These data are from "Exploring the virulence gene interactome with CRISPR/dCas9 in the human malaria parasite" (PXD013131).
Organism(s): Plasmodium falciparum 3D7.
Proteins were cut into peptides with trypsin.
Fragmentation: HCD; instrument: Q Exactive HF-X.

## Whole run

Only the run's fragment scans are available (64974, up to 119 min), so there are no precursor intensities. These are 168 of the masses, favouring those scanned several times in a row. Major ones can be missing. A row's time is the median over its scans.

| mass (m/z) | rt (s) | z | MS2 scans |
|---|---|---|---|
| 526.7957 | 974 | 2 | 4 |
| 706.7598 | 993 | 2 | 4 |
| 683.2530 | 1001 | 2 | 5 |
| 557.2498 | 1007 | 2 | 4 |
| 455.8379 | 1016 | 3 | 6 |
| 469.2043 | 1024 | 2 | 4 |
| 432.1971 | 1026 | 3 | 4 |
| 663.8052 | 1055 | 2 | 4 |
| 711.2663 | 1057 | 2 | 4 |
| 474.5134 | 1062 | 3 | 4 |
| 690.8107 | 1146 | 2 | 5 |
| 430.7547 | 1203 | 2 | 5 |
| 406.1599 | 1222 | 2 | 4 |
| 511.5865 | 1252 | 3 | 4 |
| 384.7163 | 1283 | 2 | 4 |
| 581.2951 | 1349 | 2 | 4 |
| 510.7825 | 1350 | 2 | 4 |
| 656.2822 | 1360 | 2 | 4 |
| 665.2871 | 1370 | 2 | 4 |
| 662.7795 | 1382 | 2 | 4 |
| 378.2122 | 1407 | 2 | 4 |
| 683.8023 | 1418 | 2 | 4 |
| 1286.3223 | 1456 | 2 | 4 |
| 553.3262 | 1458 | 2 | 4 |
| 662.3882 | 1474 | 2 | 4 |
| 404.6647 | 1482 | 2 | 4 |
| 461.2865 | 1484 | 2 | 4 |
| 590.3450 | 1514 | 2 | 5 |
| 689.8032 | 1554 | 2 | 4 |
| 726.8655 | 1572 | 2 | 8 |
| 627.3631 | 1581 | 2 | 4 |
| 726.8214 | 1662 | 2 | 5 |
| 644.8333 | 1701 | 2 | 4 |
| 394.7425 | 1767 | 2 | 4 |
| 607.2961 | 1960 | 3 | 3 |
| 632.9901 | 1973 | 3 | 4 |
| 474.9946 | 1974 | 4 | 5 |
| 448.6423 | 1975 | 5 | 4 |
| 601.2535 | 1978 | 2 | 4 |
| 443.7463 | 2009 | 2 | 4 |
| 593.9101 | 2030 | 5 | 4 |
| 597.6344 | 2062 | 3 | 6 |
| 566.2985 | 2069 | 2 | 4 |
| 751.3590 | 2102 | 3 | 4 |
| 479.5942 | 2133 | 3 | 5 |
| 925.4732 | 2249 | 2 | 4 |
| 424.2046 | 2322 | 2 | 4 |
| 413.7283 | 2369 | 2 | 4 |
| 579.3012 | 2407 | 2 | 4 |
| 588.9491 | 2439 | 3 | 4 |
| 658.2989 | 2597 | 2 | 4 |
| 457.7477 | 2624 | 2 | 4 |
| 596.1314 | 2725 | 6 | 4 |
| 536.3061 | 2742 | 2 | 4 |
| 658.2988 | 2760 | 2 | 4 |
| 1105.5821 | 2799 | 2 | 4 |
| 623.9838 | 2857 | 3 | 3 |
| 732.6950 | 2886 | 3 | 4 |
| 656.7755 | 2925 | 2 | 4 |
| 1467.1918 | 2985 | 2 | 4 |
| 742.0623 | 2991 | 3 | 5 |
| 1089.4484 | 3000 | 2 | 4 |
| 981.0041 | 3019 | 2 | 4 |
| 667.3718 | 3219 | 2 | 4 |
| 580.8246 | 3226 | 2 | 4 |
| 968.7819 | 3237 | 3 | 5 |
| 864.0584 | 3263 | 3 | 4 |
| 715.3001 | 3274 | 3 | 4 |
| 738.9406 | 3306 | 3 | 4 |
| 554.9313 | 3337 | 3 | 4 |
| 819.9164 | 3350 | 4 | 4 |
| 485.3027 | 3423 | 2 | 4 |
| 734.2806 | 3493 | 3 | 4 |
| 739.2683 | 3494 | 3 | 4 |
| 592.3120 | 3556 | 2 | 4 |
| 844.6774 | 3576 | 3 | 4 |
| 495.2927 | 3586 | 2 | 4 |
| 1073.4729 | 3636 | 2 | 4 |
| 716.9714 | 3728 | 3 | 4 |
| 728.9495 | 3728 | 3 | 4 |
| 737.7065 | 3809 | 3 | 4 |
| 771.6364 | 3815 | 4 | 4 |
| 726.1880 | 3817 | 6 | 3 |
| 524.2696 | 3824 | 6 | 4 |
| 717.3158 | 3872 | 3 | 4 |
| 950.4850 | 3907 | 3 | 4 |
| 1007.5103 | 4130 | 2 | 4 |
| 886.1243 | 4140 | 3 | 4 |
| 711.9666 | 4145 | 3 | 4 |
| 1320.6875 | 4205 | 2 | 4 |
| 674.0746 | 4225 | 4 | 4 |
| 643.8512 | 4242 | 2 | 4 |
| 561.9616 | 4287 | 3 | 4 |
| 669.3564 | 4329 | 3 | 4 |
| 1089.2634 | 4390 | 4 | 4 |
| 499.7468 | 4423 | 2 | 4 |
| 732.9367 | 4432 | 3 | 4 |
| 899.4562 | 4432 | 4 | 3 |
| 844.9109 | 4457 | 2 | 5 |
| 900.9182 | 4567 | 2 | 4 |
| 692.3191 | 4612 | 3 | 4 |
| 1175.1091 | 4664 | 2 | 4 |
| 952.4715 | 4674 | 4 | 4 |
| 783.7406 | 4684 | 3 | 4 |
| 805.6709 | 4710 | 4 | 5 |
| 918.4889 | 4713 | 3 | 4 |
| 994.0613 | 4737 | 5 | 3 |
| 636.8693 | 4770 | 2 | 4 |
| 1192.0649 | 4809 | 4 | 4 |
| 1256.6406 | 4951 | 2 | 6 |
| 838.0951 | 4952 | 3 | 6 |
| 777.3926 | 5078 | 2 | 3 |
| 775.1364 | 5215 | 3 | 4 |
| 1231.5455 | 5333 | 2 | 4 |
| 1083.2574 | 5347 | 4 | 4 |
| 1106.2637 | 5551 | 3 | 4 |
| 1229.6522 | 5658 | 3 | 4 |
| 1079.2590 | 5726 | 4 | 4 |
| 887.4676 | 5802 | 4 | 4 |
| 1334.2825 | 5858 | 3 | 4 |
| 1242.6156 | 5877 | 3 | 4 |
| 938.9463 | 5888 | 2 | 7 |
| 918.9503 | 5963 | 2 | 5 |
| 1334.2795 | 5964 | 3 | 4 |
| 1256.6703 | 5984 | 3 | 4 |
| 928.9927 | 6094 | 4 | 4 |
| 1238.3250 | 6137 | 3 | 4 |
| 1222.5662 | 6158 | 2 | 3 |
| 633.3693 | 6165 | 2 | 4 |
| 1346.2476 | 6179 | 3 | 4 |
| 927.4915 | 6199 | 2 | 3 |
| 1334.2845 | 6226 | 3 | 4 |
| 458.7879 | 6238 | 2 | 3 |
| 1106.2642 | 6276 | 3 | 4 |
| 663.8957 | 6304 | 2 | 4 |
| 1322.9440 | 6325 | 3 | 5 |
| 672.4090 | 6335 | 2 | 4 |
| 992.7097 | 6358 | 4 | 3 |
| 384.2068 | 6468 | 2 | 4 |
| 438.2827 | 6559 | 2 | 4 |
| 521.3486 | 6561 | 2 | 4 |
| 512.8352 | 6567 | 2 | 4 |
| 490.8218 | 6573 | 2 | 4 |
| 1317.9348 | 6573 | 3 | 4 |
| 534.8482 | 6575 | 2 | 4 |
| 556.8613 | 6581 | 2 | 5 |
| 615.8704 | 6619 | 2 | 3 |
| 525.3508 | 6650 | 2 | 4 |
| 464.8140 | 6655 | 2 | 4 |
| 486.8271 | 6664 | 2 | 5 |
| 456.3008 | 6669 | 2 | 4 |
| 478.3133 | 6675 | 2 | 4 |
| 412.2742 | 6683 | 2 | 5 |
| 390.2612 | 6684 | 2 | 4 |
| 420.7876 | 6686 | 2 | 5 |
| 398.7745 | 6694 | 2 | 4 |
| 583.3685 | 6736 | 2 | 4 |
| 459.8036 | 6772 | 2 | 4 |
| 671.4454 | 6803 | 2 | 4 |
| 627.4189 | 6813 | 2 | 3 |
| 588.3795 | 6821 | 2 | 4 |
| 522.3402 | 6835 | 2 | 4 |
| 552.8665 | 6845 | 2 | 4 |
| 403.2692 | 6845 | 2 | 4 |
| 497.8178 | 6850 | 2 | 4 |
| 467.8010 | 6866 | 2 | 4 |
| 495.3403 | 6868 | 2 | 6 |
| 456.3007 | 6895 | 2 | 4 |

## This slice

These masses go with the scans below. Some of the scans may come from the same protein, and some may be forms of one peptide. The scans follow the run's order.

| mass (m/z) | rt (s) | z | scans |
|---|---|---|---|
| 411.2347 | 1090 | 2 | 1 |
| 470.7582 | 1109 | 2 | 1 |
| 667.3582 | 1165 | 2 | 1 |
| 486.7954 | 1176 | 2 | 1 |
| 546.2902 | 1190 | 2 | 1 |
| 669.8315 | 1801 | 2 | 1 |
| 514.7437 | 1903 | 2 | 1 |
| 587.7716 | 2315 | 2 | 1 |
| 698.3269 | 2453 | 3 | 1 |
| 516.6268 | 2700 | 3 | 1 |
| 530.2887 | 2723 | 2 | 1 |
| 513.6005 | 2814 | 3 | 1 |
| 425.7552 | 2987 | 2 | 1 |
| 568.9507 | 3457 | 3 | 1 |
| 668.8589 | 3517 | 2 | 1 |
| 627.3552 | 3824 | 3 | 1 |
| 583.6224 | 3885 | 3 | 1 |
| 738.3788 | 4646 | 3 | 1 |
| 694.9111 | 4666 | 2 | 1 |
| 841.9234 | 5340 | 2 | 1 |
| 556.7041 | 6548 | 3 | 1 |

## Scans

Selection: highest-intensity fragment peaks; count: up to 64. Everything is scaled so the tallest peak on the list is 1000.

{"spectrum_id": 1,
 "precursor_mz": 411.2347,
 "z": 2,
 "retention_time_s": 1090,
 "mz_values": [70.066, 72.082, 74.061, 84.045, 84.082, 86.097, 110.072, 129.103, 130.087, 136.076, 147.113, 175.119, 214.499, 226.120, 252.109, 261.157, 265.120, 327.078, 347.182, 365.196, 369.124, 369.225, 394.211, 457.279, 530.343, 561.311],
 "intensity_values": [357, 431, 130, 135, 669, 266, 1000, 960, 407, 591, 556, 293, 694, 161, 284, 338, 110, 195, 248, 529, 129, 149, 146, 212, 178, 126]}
Likeliest peptide: HNIPVNK
Certainty: highly likely, 95%
Source protein: RNA helicase (PF3D7_1231600, Q8I5A4)
Assignments: immonium P at 70.066, immonium V at 72.082, immonium K-NH3 at 84.082, immonium L/I at 86.097, immonium H at 110.072, y1-H2O+ at 129.103, y1-NH3+ at 130.087, y1+ at 147.113, b2+ at 252.109, y2+ at 261.157, b3-H2O+ at 347.182, b3+ at 365.196, y4+ at 457.279, b5+ at 561.311

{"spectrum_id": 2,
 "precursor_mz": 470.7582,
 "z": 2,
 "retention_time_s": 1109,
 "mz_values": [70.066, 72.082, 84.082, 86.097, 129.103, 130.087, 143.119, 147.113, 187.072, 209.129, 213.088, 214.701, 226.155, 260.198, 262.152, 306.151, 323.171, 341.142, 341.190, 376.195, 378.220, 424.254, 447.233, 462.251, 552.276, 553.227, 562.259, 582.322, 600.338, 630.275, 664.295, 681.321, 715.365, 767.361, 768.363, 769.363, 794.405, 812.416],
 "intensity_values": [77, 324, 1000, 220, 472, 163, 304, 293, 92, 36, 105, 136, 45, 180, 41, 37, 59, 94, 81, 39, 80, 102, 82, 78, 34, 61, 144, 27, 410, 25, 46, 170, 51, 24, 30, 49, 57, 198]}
Likeliest peptide: KPDPNEIK
Certainty: almost certain, 99%
Source protein: 60S ribosomal protein L12, putative (PF3D7_0517000, Q8I3T8)
Assignments: immonium P at 70.066, immonium K-NH3 at 84.082, immonium L/I at 86.097, y1-H2O+ at 129.103, y1-NH3+ at 130.087, y1+ at 147.113, b2-NH3+ at 209.129, b2+ at 226.155, y2+ at 260.198, b3-H2O+ at 323.171, parent-NH3++ at 462.251, b5+ at 552.276, int(PDPNE) at 553.227, y5-H2O+ at 582.322, y5+ at 600.338, b6-NH3+ at 664.295, b6+ at 681.321, y6+ at 715.365, b7+ at 794.405, y7+ at 812.416

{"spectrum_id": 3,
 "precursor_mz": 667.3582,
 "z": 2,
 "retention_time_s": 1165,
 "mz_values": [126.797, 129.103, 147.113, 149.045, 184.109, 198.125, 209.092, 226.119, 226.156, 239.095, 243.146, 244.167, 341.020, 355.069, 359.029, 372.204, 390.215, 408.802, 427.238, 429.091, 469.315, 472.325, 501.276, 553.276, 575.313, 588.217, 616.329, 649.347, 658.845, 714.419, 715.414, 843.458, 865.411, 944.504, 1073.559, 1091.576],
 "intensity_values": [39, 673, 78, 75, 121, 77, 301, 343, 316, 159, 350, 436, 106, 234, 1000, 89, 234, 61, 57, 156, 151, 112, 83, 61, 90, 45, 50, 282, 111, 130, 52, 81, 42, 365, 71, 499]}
Likeliest peptide: NKFTEGSTPKPK
Certainty: almost certain, 99%
Source protein: Ribosomal protein L37 (PF3D7_0706400, C0H4L5)
Assignments: y1-H2O+ at 129.103, y1+ at 147.113, b2-NH3+ at 226.119, y2-H2O+ at 226.156, b2+ at 243.146, y2+ at 244.167, b3-H2O+ at 372.204, b3+ at 390.215, y4+ at 469.315, parent-NH3++ at 658.845, y7+ at 714.419, y8+ at 843.458, b8+ at 865.411, y9+ at 944.504, y10-H2O+ at 1073.559, y10+ at 1091.576

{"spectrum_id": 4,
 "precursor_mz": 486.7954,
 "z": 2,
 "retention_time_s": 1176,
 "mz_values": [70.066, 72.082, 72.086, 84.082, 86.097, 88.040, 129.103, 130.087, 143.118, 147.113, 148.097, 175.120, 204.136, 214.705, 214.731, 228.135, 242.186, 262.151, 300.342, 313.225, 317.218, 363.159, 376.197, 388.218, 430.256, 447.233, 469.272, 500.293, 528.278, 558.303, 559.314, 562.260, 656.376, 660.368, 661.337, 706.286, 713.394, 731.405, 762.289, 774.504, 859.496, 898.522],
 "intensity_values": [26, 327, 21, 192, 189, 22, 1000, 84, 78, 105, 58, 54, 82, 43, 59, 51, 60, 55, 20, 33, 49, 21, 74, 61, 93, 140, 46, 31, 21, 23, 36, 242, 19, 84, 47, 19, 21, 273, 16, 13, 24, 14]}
Likeliest peptide: IKATGNAIGK
Certainty: almost certain, 99%
Source protein: DNA/RNA-binding protein ALBA1 (ALBA1, Q8IAX8)
Assignments: immonium K-NH3 at 84.082, immonium L/I at 86.097, y1-H2O+ at 129.103, y1-NH3+ at 130.087, y1+ at 147.113, y2+ at 204.136, b2+ at 242.186, b3+ at 313.225, y3+ at 317.218, y9++ at 430.256, y6+ at 559.314, b7+ at 656.376, y7+ at 660.368, y8-H2O+ at 713.394, y8+ at 731.405, y9+ at 859.496

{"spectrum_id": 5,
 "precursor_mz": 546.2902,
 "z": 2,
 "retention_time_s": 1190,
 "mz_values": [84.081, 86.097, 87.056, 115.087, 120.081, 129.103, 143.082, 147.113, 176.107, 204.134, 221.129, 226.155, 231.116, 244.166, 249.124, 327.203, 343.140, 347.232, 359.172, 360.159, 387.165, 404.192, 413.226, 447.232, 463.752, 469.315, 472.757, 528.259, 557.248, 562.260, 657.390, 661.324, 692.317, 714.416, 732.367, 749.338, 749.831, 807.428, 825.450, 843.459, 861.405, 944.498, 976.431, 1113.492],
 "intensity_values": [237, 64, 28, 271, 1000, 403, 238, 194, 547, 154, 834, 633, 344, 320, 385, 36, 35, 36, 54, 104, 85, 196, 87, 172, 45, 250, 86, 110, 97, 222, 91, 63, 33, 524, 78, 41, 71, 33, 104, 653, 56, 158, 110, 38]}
Relative to scan 3, the neutral mass is about 242.14 Da lighter. Shared peaks include scan 3's y1+, y2+, y4+, y7+, y8+ and y9+.
Likeliest peptide: FTEGSTPKPK
Certainty: almost certain, 99%
Source protein: Ribosomal protein L37 (PF3D7_0706400, C0H4L5)
Assignments: immonium K-NH3 at 84.081, immonium F at 120.081, y1-H2O+ at 129.103, y1+ at 147.113, a2+ at 221.129, y2-H2O+ at 226.155, b2-H2O+ at 231.116, y2+ at 244.166, b2+ at 249.124, int(TPK) at 327.203, b3-H2O+ at 360.159, y8-H2O++ at 413.226, y9-H2O++ at 463.752, y4+ at 469.315, y9++ at 472.757, y6+ at 657.390, y7+ at 714.416, y8-H2O+ at 825.450, y8+ at 843.459, y9+ at 944.498

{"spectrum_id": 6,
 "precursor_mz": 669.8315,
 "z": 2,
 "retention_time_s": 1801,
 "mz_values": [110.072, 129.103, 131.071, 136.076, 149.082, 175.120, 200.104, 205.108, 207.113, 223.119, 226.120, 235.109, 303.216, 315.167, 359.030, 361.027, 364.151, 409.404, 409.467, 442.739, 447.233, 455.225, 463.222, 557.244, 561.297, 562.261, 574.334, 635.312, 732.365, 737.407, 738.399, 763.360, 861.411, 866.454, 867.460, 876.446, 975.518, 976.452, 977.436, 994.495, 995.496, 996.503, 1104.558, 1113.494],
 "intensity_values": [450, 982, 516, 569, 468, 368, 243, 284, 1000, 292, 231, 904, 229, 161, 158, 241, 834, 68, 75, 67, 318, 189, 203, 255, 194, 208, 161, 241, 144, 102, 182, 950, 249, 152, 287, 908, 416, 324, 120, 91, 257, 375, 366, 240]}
Likeliest peptide: AYEVLSDEEKR
Certainty: almost certain, 99%
Source protein: HSP40, subfamily A (PF3D7_1437900, Q8IL88)
Assignments: immonium Y at 136.076, y1+ at 175.120, a2+ at 207.113, b2+ at 235.109, y2+ at 303.216, b3+ at 364.151, b4+ at 463.222, y4+ at 561.297, y6+ at 763.360, y7+ at 876.446, y8+ at 975.518, y9+ at 1104.558

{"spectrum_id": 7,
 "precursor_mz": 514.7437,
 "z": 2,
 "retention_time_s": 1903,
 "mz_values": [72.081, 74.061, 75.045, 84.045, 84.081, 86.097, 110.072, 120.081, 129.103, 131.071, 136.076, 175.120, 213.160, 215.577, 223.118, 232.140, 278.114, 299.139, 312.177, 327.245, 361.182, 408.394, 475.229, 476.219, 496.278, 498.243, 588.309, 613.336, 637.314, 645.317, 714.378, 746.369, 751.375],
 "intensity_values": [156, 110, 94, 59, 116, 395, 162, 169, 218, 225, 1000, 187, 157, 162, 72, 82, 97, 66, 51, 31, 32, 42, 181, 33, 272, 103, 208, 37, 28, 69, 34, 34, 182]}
Likeliest peptide: GGYYINEGR
Certainty: almost certain, 99%
Source protein: RNA-binding protein, putative (PF3D7_1004400, Q8IJZ3)
Assignments: immonium E-H2O at 84.045, immonium L/I at 86.097, immonium Y at 136.076, y1+ at 175.120, y2+ at 232.140, b3+ at 278.114, y3+ at 361.182, y4+ at 475.229, y5+ at 588.309, y6+ at 751.375

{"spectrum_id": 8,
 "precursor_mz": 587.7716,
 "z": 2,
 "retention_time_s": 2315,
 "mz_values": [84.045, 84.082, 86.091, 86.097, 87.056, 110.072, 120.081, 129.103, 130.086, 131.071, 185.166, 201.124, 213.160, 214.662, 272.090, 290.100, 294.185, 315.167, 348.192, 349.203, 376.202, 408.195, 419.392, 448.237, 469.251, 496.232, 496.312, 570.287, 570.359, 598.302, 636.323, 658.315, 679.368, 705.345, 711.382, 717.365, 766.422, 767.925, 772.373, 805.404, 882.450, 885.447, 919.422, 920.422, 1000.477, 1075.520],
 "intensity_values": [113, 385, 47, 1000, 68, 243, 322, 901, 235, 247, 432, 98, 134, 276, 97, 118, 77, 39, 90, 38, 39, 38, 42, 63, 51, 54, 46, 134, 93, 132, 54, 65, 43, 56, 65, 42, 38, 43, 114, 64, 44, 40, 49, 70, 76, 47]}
Likeliest peptide: SSDINFYSNK
Certainty: almost certain, 99%
Source protein: t-SNARE coiled-coil homology domain-containing protein (PF3D7_1427300, Q8ILJ1)
Assignments: immonium K-NH3 at 84.082, immonium L/I at 86.097, immonium N at 87.056, immonium F at 120.081, y1-H2O+ at 129.103, y1-NH3+ at 130.086, b3-H2O+ at 272.090, b3+ at 290.100, y3+ at 348.192, y5+ at 658.315, y6+ at 772.373, y7+ at 885.447, y8+ at 1000.477

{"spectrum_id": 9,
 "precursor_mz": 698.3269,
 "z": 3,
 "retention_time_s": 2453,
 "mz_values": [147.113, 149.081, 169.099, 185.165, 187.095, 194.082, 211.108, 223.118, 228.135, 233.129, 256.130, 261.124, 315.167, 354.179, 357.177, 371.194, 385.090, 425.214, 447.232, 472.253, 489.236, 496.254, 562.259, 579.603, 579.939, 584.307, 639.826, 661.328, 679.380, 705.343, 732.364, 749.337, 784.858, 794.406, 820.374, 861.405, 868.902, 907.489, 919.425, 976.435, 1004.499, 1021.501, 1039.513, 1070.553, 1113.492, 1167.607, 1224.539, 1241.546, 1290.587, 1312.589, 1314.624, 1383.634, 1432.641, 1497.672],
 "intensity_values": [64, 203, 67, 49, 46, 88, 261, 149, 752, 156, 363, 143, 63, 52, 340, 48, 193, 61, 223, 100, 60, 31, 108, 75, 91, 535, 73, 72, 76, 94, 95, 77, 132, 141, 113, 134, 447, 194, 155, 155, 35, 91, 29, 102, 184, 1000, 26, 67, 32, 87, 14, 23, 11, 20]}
Likeliest peptide: no peptide assigned

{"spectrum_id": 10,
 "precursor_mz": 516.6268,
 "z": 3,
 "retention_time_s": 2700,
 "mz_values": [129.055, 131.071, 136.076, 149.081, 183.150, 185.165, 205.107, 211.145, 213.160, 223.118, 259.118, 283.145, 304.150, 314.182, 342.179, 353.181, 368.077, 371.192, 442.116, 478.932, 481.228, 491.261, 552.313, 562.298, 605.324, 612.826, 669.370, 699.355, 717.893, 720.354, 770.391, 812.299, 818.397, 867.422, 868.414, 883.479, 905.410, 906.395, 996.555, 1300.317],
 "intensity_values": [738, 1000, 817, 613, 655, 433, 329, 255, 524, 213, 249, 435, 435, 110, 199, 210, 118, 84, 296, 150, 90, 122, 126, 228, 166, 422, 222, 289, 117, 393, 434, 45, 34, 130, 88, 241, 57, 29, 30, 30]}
Likeliest peptide: IPIGGNIIAHASQTR
Certainty: almost certain, 99%
Source protein: DNA repair protein RAD51 homolog (PF3D7_1107400, Q8IIS8)
Assignments: a2+ at 183.150, b2+ at 211.145, int(IGGN) at 342.179, y14+++ at 478.932, y4+ at 491.261, b6+ at 552.313, y5+ at 562.298, y12++ at 612.826, y13++ at 669.370, y6+ at 699.355, y14++ at 717.893, y7+ at 770.391, y8+ at 883.479, y9+ at 996.555

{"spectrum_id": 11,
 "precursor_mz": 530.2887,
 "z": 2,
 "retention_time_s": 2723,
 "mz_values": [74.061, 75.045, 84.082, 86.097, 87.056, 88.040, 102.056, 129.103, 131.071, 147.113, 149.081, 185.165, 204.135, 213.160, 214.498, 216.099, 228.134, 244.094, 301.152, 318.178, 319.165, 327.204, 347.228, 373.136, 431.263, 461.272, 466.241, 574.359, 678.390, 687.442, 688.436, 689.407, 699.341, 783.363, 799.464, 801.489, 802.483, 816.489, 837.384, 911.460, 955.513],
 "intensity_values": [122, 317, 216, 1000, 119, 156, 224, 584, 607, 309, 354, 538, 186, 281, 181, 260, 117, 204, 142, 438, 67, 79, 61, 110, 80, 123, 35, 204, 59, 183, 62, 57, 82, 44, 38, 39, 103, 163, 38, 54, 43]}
Likeliest peptide: ENEINLLSK
Certainty: highly likely, 95%
Source protein: Uncharacterized protein (PF3D7_1207000, Q8I5X5)
Assignments: immonium K-NH3 at 84.082, immonium L/I at 86.097, immonium N at 87.056, a1+ at 102.056, y1-H2O+ at 129.103, y1+ at 147.113, a2+ at 216.099, b2+ at 244.094, y3+ at 347.228, b3+ at 373.136, y5+ at 574.359, y6+ at 687.442, y7-NH3+ at 799.464, y7+ at 816.489

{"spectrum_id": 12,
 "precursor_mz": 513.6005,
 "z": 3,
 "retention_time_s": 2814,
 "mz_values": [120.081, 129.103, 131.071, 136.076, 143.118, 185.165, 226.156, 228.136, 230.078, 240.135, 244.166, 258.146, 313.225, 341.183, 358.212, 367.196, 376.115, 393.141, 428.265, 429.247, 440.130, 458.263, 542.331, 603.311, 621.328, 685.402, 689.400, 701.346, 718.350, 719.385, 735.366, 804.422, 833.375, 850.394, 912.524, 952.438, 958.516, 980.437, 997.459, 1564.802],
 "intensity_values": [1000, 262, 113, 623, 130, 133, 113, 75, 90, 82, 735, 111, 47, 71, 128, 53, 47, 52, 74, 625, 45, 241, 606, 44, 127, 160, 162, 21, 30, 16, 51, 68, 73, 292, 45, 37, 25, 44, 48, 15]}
Likeliest peptide: KESLYNDFIANPK
Certainty: almost certain, 99%
Source protein: TMEM205-like domain-containing protein (PF3D7_1237700, Q8I546)
Assignments: immonium F at 120.081, y1-H2O+ at 129.103, immonium Y at 136.076, y2-H2O+ at 226.156, int(ND) at 230.078, b2-H2O+ at 240.135, y2+ at 244.166, b2+ at 258.146, y3-NH3+ at 341.183, y3+ at 358.212, int(YND) at 393.141, y4+ at 429.247, b4+ at 458.263, y5+ at 542.331, b5-H2O+ at 603.311, b5+ at 621.328, y6+ at 689.400, b6-NH3+ at 718.350, b6+ at 735.366, y7+ at 804.422, b7-NH3+ at 833.375, b7+ at 850.394, b8-NH3+ at 980.437, b8+ at 997.459

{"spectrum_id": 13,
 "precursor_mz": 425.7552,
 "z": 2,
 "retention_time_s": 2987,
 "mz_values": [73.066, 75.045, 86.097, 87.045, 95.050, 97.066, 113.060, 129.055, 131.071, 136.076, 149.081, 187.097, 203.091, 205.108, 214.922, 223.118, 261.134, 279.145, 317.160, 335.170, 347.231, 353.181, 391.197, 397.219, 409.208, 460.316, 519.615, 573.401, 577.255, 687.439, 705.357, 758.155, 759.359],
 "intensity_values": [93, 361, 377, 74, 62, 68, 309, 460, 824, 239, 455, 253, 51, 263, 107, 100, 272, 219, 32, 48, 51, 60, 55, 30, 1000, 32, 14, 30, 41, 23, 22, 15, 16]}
Likeliest peptide: YNIISLK
Certainty: more likely than not, 80%
Runners-up: YNILSIK (less likely, 5%)
Source protein: Uncharacterized protein (PF3D7_1128000.1, Q8II83)
Assignments for the first candidate: immonium L/I at 86.097, immonium Y at 136.076, y3+ at 347.231, b3+ at 391.197, y4+ at 460.316, y5+ at 573.401, y6+ at 687.439

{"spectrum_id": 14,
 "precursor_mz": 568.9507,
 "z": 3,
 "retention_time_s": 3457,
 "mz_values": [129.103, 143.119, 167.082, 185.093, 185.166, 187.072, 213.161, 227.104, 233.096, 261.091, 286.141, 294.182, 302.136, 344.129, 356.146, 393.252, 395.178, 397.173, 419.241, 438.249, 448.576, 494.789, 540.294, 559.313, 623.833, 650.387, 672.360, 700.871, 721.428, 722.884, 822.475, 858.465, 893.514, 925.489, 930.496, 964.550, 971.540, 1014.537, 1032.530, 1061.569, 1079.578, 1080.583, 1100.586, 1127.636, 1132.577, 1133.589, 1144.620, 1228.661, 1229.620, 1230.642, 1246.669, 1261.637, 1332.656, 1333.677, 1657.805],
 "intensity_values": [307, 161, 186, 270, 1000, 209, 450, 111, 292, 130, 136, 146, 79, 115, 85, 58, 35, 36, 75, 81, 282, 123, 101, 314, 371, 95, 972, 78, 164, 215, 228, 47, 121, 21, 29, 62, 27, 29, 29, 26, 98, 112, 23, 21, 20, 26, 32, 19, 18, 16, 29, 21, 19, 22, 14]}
Likeliest peptide: EMTPEEIVNSRPFR
Certainty: almost certain, 99%
Source protein: DNA/RNA-binding protein ALBA1 (ALBA1, Q8IAX8)
Assignments: a2+ at 233.096, b2+ at 261.091, b3-H2O+ at 344.129, int(PEE) at 356.146, y3+ at 419.241, y7++ at 438.249, y11+++ at 448.576, y8++ at 494.789, y9++ at 559.313, y10++ at 623.833, y11++ at 672.360, y12++ at 722.884, y7-NH3+ at 858.465, y8-NH3+ at 971.540, y9-NH3+ at 1100.586, y10-H2O+ at 1228.661, y10-NH3+ at 1229.620, y10+ at 1246.669

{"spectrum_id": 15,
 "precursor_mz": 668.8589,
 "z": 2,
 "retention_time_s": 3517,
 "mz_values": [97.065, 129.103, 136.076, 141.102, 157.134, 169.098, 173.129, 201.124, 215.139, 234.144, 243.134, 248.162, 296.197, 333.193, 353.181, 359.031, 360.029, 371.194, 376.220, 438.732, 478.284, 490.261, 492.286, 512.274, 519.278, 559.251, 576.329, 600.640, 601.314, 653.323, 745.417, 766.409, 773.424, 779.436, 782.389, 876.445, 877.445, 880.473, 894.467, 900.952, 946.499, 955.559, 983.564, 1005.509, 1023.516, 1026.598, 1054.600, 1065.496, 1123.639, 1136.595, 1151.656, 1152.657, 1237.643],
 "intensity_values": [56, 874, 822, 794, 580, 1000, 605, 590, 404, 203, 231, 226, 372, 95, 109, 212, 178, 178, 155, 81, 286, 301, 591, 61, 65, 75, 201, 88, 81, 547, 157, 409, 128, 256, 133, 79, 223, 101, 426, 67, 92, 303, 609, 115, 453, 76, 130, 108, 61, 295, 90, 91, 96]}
Likeliest peptide: VTLEQLYNGATK
Certainty: almost certain, 99%
Source protein: HSP40, subfamily A (PF3D7_1437900, Q8IL88)
Assignments: y1-H2O+ at 129.103, immonium Y at 136.076, a2+ at 173.129, b2+ at 201.124, y2+ at 248.162, b3-H2O+ at 296.197, int(LEQ-H2O) at 353.181, int(LEQ) at 371.194, y4+ at 376.220, y8-H2O++ at 438.732, y5+ at 490.261, y6+ at 653.323, y7+ at 766.409, y8-NH3+ at 877.445, y8+ at 894.467, y9-H2O+ at 1005.509, y9+ at 1023.516, y10+ at 1136.595, y11+ at 1237.643

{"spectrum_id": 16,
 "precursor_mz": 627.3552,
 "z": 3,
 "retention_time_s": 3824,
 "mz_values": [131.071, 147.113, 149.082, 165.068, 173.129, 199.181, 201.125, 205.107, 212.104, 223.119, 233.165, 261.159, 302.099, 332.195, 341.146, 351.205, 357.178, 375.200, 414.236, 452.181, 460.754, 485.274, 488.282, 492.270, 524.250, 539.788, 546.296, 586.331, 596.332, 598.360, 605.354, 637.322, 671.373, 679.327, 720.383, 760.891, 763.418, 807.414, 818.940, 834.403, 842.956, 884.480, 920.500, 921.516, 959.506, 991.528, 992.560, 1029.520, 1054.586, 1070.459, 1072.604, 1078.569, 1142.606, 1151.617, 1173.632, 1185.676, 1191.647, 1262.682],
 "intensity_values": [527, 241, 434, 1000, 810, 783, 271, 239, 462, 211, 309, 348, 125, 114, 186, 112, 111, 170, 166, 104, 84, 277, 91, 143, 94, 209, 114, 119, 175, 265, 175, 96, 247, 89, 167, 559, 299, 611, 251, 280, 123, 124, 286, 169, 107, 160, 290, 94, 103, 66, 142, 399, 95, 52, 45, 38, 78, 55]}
Likeliest peptide: LIQPNEILDKDLINNK
Certainty: almost certain, 99%
Source protein: Multidrug resistance-associated protein 1 (PF3D7_0112200, Q9U0N4)
Assignments: y1+ at 147.113, a2+ at 199.181, y2+ at 261.159, int(PNE) at 341.146, int(NEI) at 357.178, y3+ at 375.200, y7-NH3++ at 414.236, y4+ at 488.282, y13++ at 763.418, y14-NH3++ at 818.940, y8+ at 959.506, y9-H2O+ at 1054.586, y9+ at 1072.604, y10+ at 1185.676, b11-NH3+ at 1262.682

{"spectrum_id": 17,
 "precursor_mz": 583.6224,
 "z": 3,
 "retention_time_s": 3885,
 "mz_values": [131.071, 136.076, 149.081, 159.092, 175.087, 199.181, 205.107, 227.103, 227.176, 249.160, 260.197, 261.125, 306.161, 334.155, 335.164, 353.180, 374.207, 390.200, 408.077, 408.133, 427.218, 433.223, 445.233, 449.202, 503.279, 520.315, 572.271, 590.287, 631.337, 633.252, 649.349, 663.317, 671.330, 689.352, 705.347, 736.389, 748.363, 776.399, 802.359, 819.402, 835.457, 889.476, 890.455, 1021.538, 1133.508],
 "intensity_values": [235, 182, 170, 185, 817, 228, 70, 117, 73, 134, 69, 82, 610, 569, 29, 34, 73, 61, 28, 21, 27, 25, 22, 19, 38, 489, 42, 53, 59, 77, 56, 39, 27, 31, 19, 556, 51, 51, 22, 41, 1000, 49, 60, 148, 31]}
Likeliest peptide: LIPEYNEAANMLNEK
Certainty: highly likely, 90%
Source protein: Protein disulfide-isomerase (PF3D7_0827900, C0H4Y6)
Assignments: immonium Y at 136.076, a2+ at 199.181, b2+ at 227.176, y3+ at 390.200, y4+ at 503.279, y6+ at 748.363, y7+ at 819.402, y8+ at 890.455, y10+ at 1133.508

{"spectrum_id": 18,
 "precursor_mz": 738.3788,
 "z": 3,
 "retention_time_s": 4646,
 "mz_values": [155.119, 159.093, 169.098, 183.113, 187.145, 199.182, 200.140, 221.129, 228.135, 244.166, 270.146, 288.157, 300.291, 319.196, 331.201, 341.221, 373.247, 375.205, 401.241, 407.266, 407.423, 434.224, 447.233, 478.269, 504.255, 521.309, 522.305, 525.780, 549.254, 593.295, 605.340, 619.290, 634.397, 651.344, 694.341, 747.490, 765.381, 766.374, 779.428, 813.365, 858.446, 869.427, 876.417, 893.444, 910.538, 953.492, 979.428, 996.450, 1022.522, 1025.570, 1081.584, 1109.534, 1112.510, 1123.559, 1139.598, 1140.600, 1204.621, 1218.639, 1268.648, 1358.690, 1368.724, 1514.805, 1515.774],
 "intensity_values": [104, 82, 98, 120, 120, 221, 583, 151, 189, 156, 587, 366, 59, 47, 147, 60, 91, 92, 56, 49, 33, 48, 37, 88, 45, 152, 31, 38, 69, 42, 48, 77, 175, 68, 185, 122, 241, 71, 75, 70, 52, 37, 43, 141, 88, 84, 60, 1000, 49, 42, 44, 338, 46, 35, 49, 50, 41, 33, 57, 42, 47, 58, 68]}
Likeliest peptide: NIDNNKFVENDYIINFIK
Certainty: almost certain, 99%
Source protein: Multidrug resistance-associated protein 1 (PF3D7_0112200, Q9U0N4)
Assignments: a2+ at 200.140, b2+ at 228.135, int(IIN) at 341.221, int(INF) at 375.205, y3+ at 407.266, int(NNKF) at 504.255, y4+ at 521.309, y5+ at 634.397, y6+ at 747.490, y7+ at 910.538, y8+ at 1025.570, y9+ at 1139.598, y9+ iso1 at 1140.600, y10+ at 1268.648, y12+ at 1514.805

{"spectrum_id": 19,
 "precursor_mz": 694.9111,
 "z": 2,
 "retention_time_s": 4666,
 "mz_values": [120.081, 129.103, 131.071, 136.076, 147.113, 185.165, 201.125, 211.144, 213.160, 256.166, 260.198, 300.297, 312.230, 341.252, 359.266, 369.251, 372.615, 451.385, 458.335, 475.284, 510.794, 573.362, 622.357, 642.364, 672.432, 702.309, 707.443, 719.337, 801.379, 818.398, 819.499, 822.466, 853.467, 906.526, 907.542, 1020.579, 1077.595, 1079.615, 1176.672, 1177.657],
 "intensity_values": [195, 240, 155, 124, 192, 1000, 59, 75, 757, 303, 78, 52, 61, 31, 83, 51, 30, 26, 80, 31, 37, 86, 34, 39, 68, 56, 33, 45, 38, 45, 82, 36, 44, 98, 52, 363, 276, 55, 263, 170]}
Likeliest peptide: IVVGNSFVDVVLK
Certainty: almost certain, 99%
Source protein: Protein disulfide-isomerase (PF3D7_0827900, C0H4Y6)
Assignments: immonium F at 120.081, y1-H2O+ at 129.103, y1+ at 147.113, a2+ at 185.165, b2+ at 213.160, int(VVG) at 256.166, y2+ at 260.198, b3+ at 312.230, y3+ at 359.266, b4+ at 369.251, y4+ at 458.335, y9++ at 510.794, y5+ at 573.362, y6+ at 672.432, y7+ at 819.499, y8+ at 906.526, y9+ at 1020.579, y10+ at 1077.595, y11+ at 1176.672

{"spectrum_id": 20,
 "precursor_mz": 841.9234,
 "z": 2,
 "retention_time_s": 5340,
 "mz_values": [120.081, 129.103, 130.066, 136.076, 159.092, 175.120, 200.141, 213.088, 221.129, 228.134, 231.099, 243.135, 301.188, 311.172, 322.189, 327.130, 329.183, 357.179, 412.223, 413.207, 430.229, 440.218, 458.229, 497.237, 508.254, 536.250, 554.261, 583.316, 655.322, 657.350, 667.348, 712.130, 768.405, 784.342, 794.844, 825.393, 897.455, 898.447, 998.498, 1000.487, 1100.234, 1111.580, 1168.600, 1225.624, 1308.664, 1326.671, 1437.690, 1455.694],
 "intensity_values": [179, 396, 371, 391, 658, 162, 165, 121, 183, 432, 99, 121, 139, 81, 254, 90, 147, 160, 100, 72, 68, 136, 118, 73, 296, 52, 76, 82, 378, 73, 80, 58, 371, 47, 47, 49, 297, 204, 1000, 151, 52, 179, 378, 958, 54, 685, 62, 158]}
Likeliest peptide: GGIETGGITELFGEFR
Certainty: almost certain, 99%
Source protein: DNA repair protein RAD51 homolog (PF3D7_1107400, Q8IIS8)
Assignments: immonium F at 120.081, y1+ at 175.120, a3+ at 200.141, int(ET-H2O) at 213.088, b3+ at 228.134, int(ET) at 231.099, int(IE) at 243.135, y2+ at 322.189, a4+ at 329.183, b4+ at 357.179, a5+ at 430.229, b5-H2O+ at 440.218, b5+ at 458.229, b6-H2O+ at 497.237, y4+ at 508.254, b7-H2O+ at 554.261, y5+ at 655.322, b8-H2O+ at 667.348, y6+ at 768.405, y7+ at 897.455, y8+ at 998.498, y9+ at 1111.580, y10+ at 1168.600, y11+ at 1225.624, y12-H2O+ at 1308.664, y12+ at 1326.671, y13-H2O+ at 1437.690

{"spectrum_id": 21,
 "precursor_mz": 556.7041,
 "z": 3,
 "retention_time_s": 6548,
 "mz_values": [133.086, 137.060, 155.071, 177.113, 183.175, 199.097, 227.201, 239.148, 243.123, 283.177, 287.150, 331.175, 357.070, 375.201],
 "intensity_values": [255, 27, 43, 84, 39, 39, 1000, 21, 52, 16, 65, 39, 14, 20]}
Likeliest peptide: unknown

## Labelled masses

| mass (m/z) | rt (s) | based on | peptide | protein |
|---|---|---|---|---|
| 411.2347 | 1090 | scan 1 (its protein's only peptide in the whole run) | HNIPVNK | RNA helicase (Q8I5A4) (rests on one peptide) |
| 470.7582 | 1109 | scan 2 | KPDPNEIK | 60S ribosomal protein L12, putative (Q8I3T8) |
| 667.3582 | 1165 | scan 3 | NKFTEGSTPKPK | Ribosomal protein L37 (C0H4L5) |
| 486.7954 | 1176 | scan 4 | IKATGNAIGK | ALBA1 |
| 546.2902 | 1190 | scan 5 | FTEGSTPKPK | Ribosomal protein L37 (C0H4L5) |
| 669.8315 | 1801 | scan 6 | AYEVLSDEEKR | HSP40, subfamily A (Q8IL88) |
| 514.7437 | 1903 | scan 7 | GGYYINEGR | RNA-binding protein, putative (Q8IJZ3) |
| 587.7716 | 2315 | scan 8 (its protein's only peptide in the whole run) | SSDINFYSNK | t-SNARE coiled-coil homology domain-containing protein (Q8ILJ1) (rests on one peptide) |
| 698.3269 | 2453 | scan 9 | unknown | - |
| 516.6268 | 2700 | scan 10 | IPIGGNIIAHASQTR | DNA repair protein RAD51 homolog (Q8IIS8) |
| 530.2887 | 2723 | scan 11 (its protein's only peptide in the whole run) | ENEINLLSK | Uncharacterized protein (Q8I5X5) (rests on one peptide) |
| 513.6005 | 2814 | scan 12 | KESLYNDFIANPK | TMEM205-like domain-containing protein (Q8I546) |
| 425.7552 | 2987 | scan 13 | YNIISLK (I or L uncertain) | Uncharacterized protein (Q8II83) |
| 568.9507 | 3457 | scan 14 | EMTPEEIVNSRPFR | ALBA1 |
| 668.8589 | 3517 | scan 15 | VTLEQLYNGATK | HSP40, subfamily A (Q8IL88) |
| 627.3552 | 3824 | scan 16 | LIQPNEILDKDLINNK | Multidrug resistance-associated protein 1 (Q9U0N4) |
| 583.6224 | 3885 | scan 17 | LIPEYNEAANMLNEK | Protein disulfide-isomerase (C0H4Y6) |
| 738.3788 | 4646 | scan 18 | NIDNNKFVENDYIINFIK | Multidrug resistance-associated protein 1 (Q9U0N4) |
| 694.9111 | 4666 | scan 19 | IVVGNSFVDVVLK | Protein disulfide-isomerase (C0H4Y6) |
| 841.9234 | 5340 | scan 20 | GGIETGGITELFGEFR | DNA repair protein RAD51 homolog (Q8IIS8) |
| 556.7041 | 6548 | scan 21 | unknown | - |

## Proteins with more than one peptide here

- Scans 3 and 5: 2 peptides of Ribosomal protein L37 (PF3D7_0706400, C0H4L5). These scans cover residues 79-90 of its 92 residues.
- Scans 4 and 14: 2 peptides of DNA/RNA-binding protein ALBA1 (ALBA1, Q8IAX8). These scans cover residues 42-51 and 127-140 of its 248 residues.
- Scans 6 and 15: 2 peptides of HSP40, subfamily A (PF3D7_1437900, Q8IL88). These scans cover residues 71-81 and 128-139 of its 424 residues.
- Scans 10 and 20: 2 peptides of DNA repair protein RAD51 homolog (PF3D7_1107400, Q8IIS8). These scans cover residues 125-140 and 295-309 of its 350 residues.
- Scans 16 and 18: 2 peptides of Multidrug resistance-associated protein 1 (PF3D7_0112200, Q9U0N4). These scans cover residues 267-284 and 819-834 of its 1822 residues.
- Scans 17 and 19: 2 peptides of Protein disulfide-isomerase (PF3D7_0827900, C0H4Y6). These scans cover residues 66-80 and 358-370 of its 483 residues.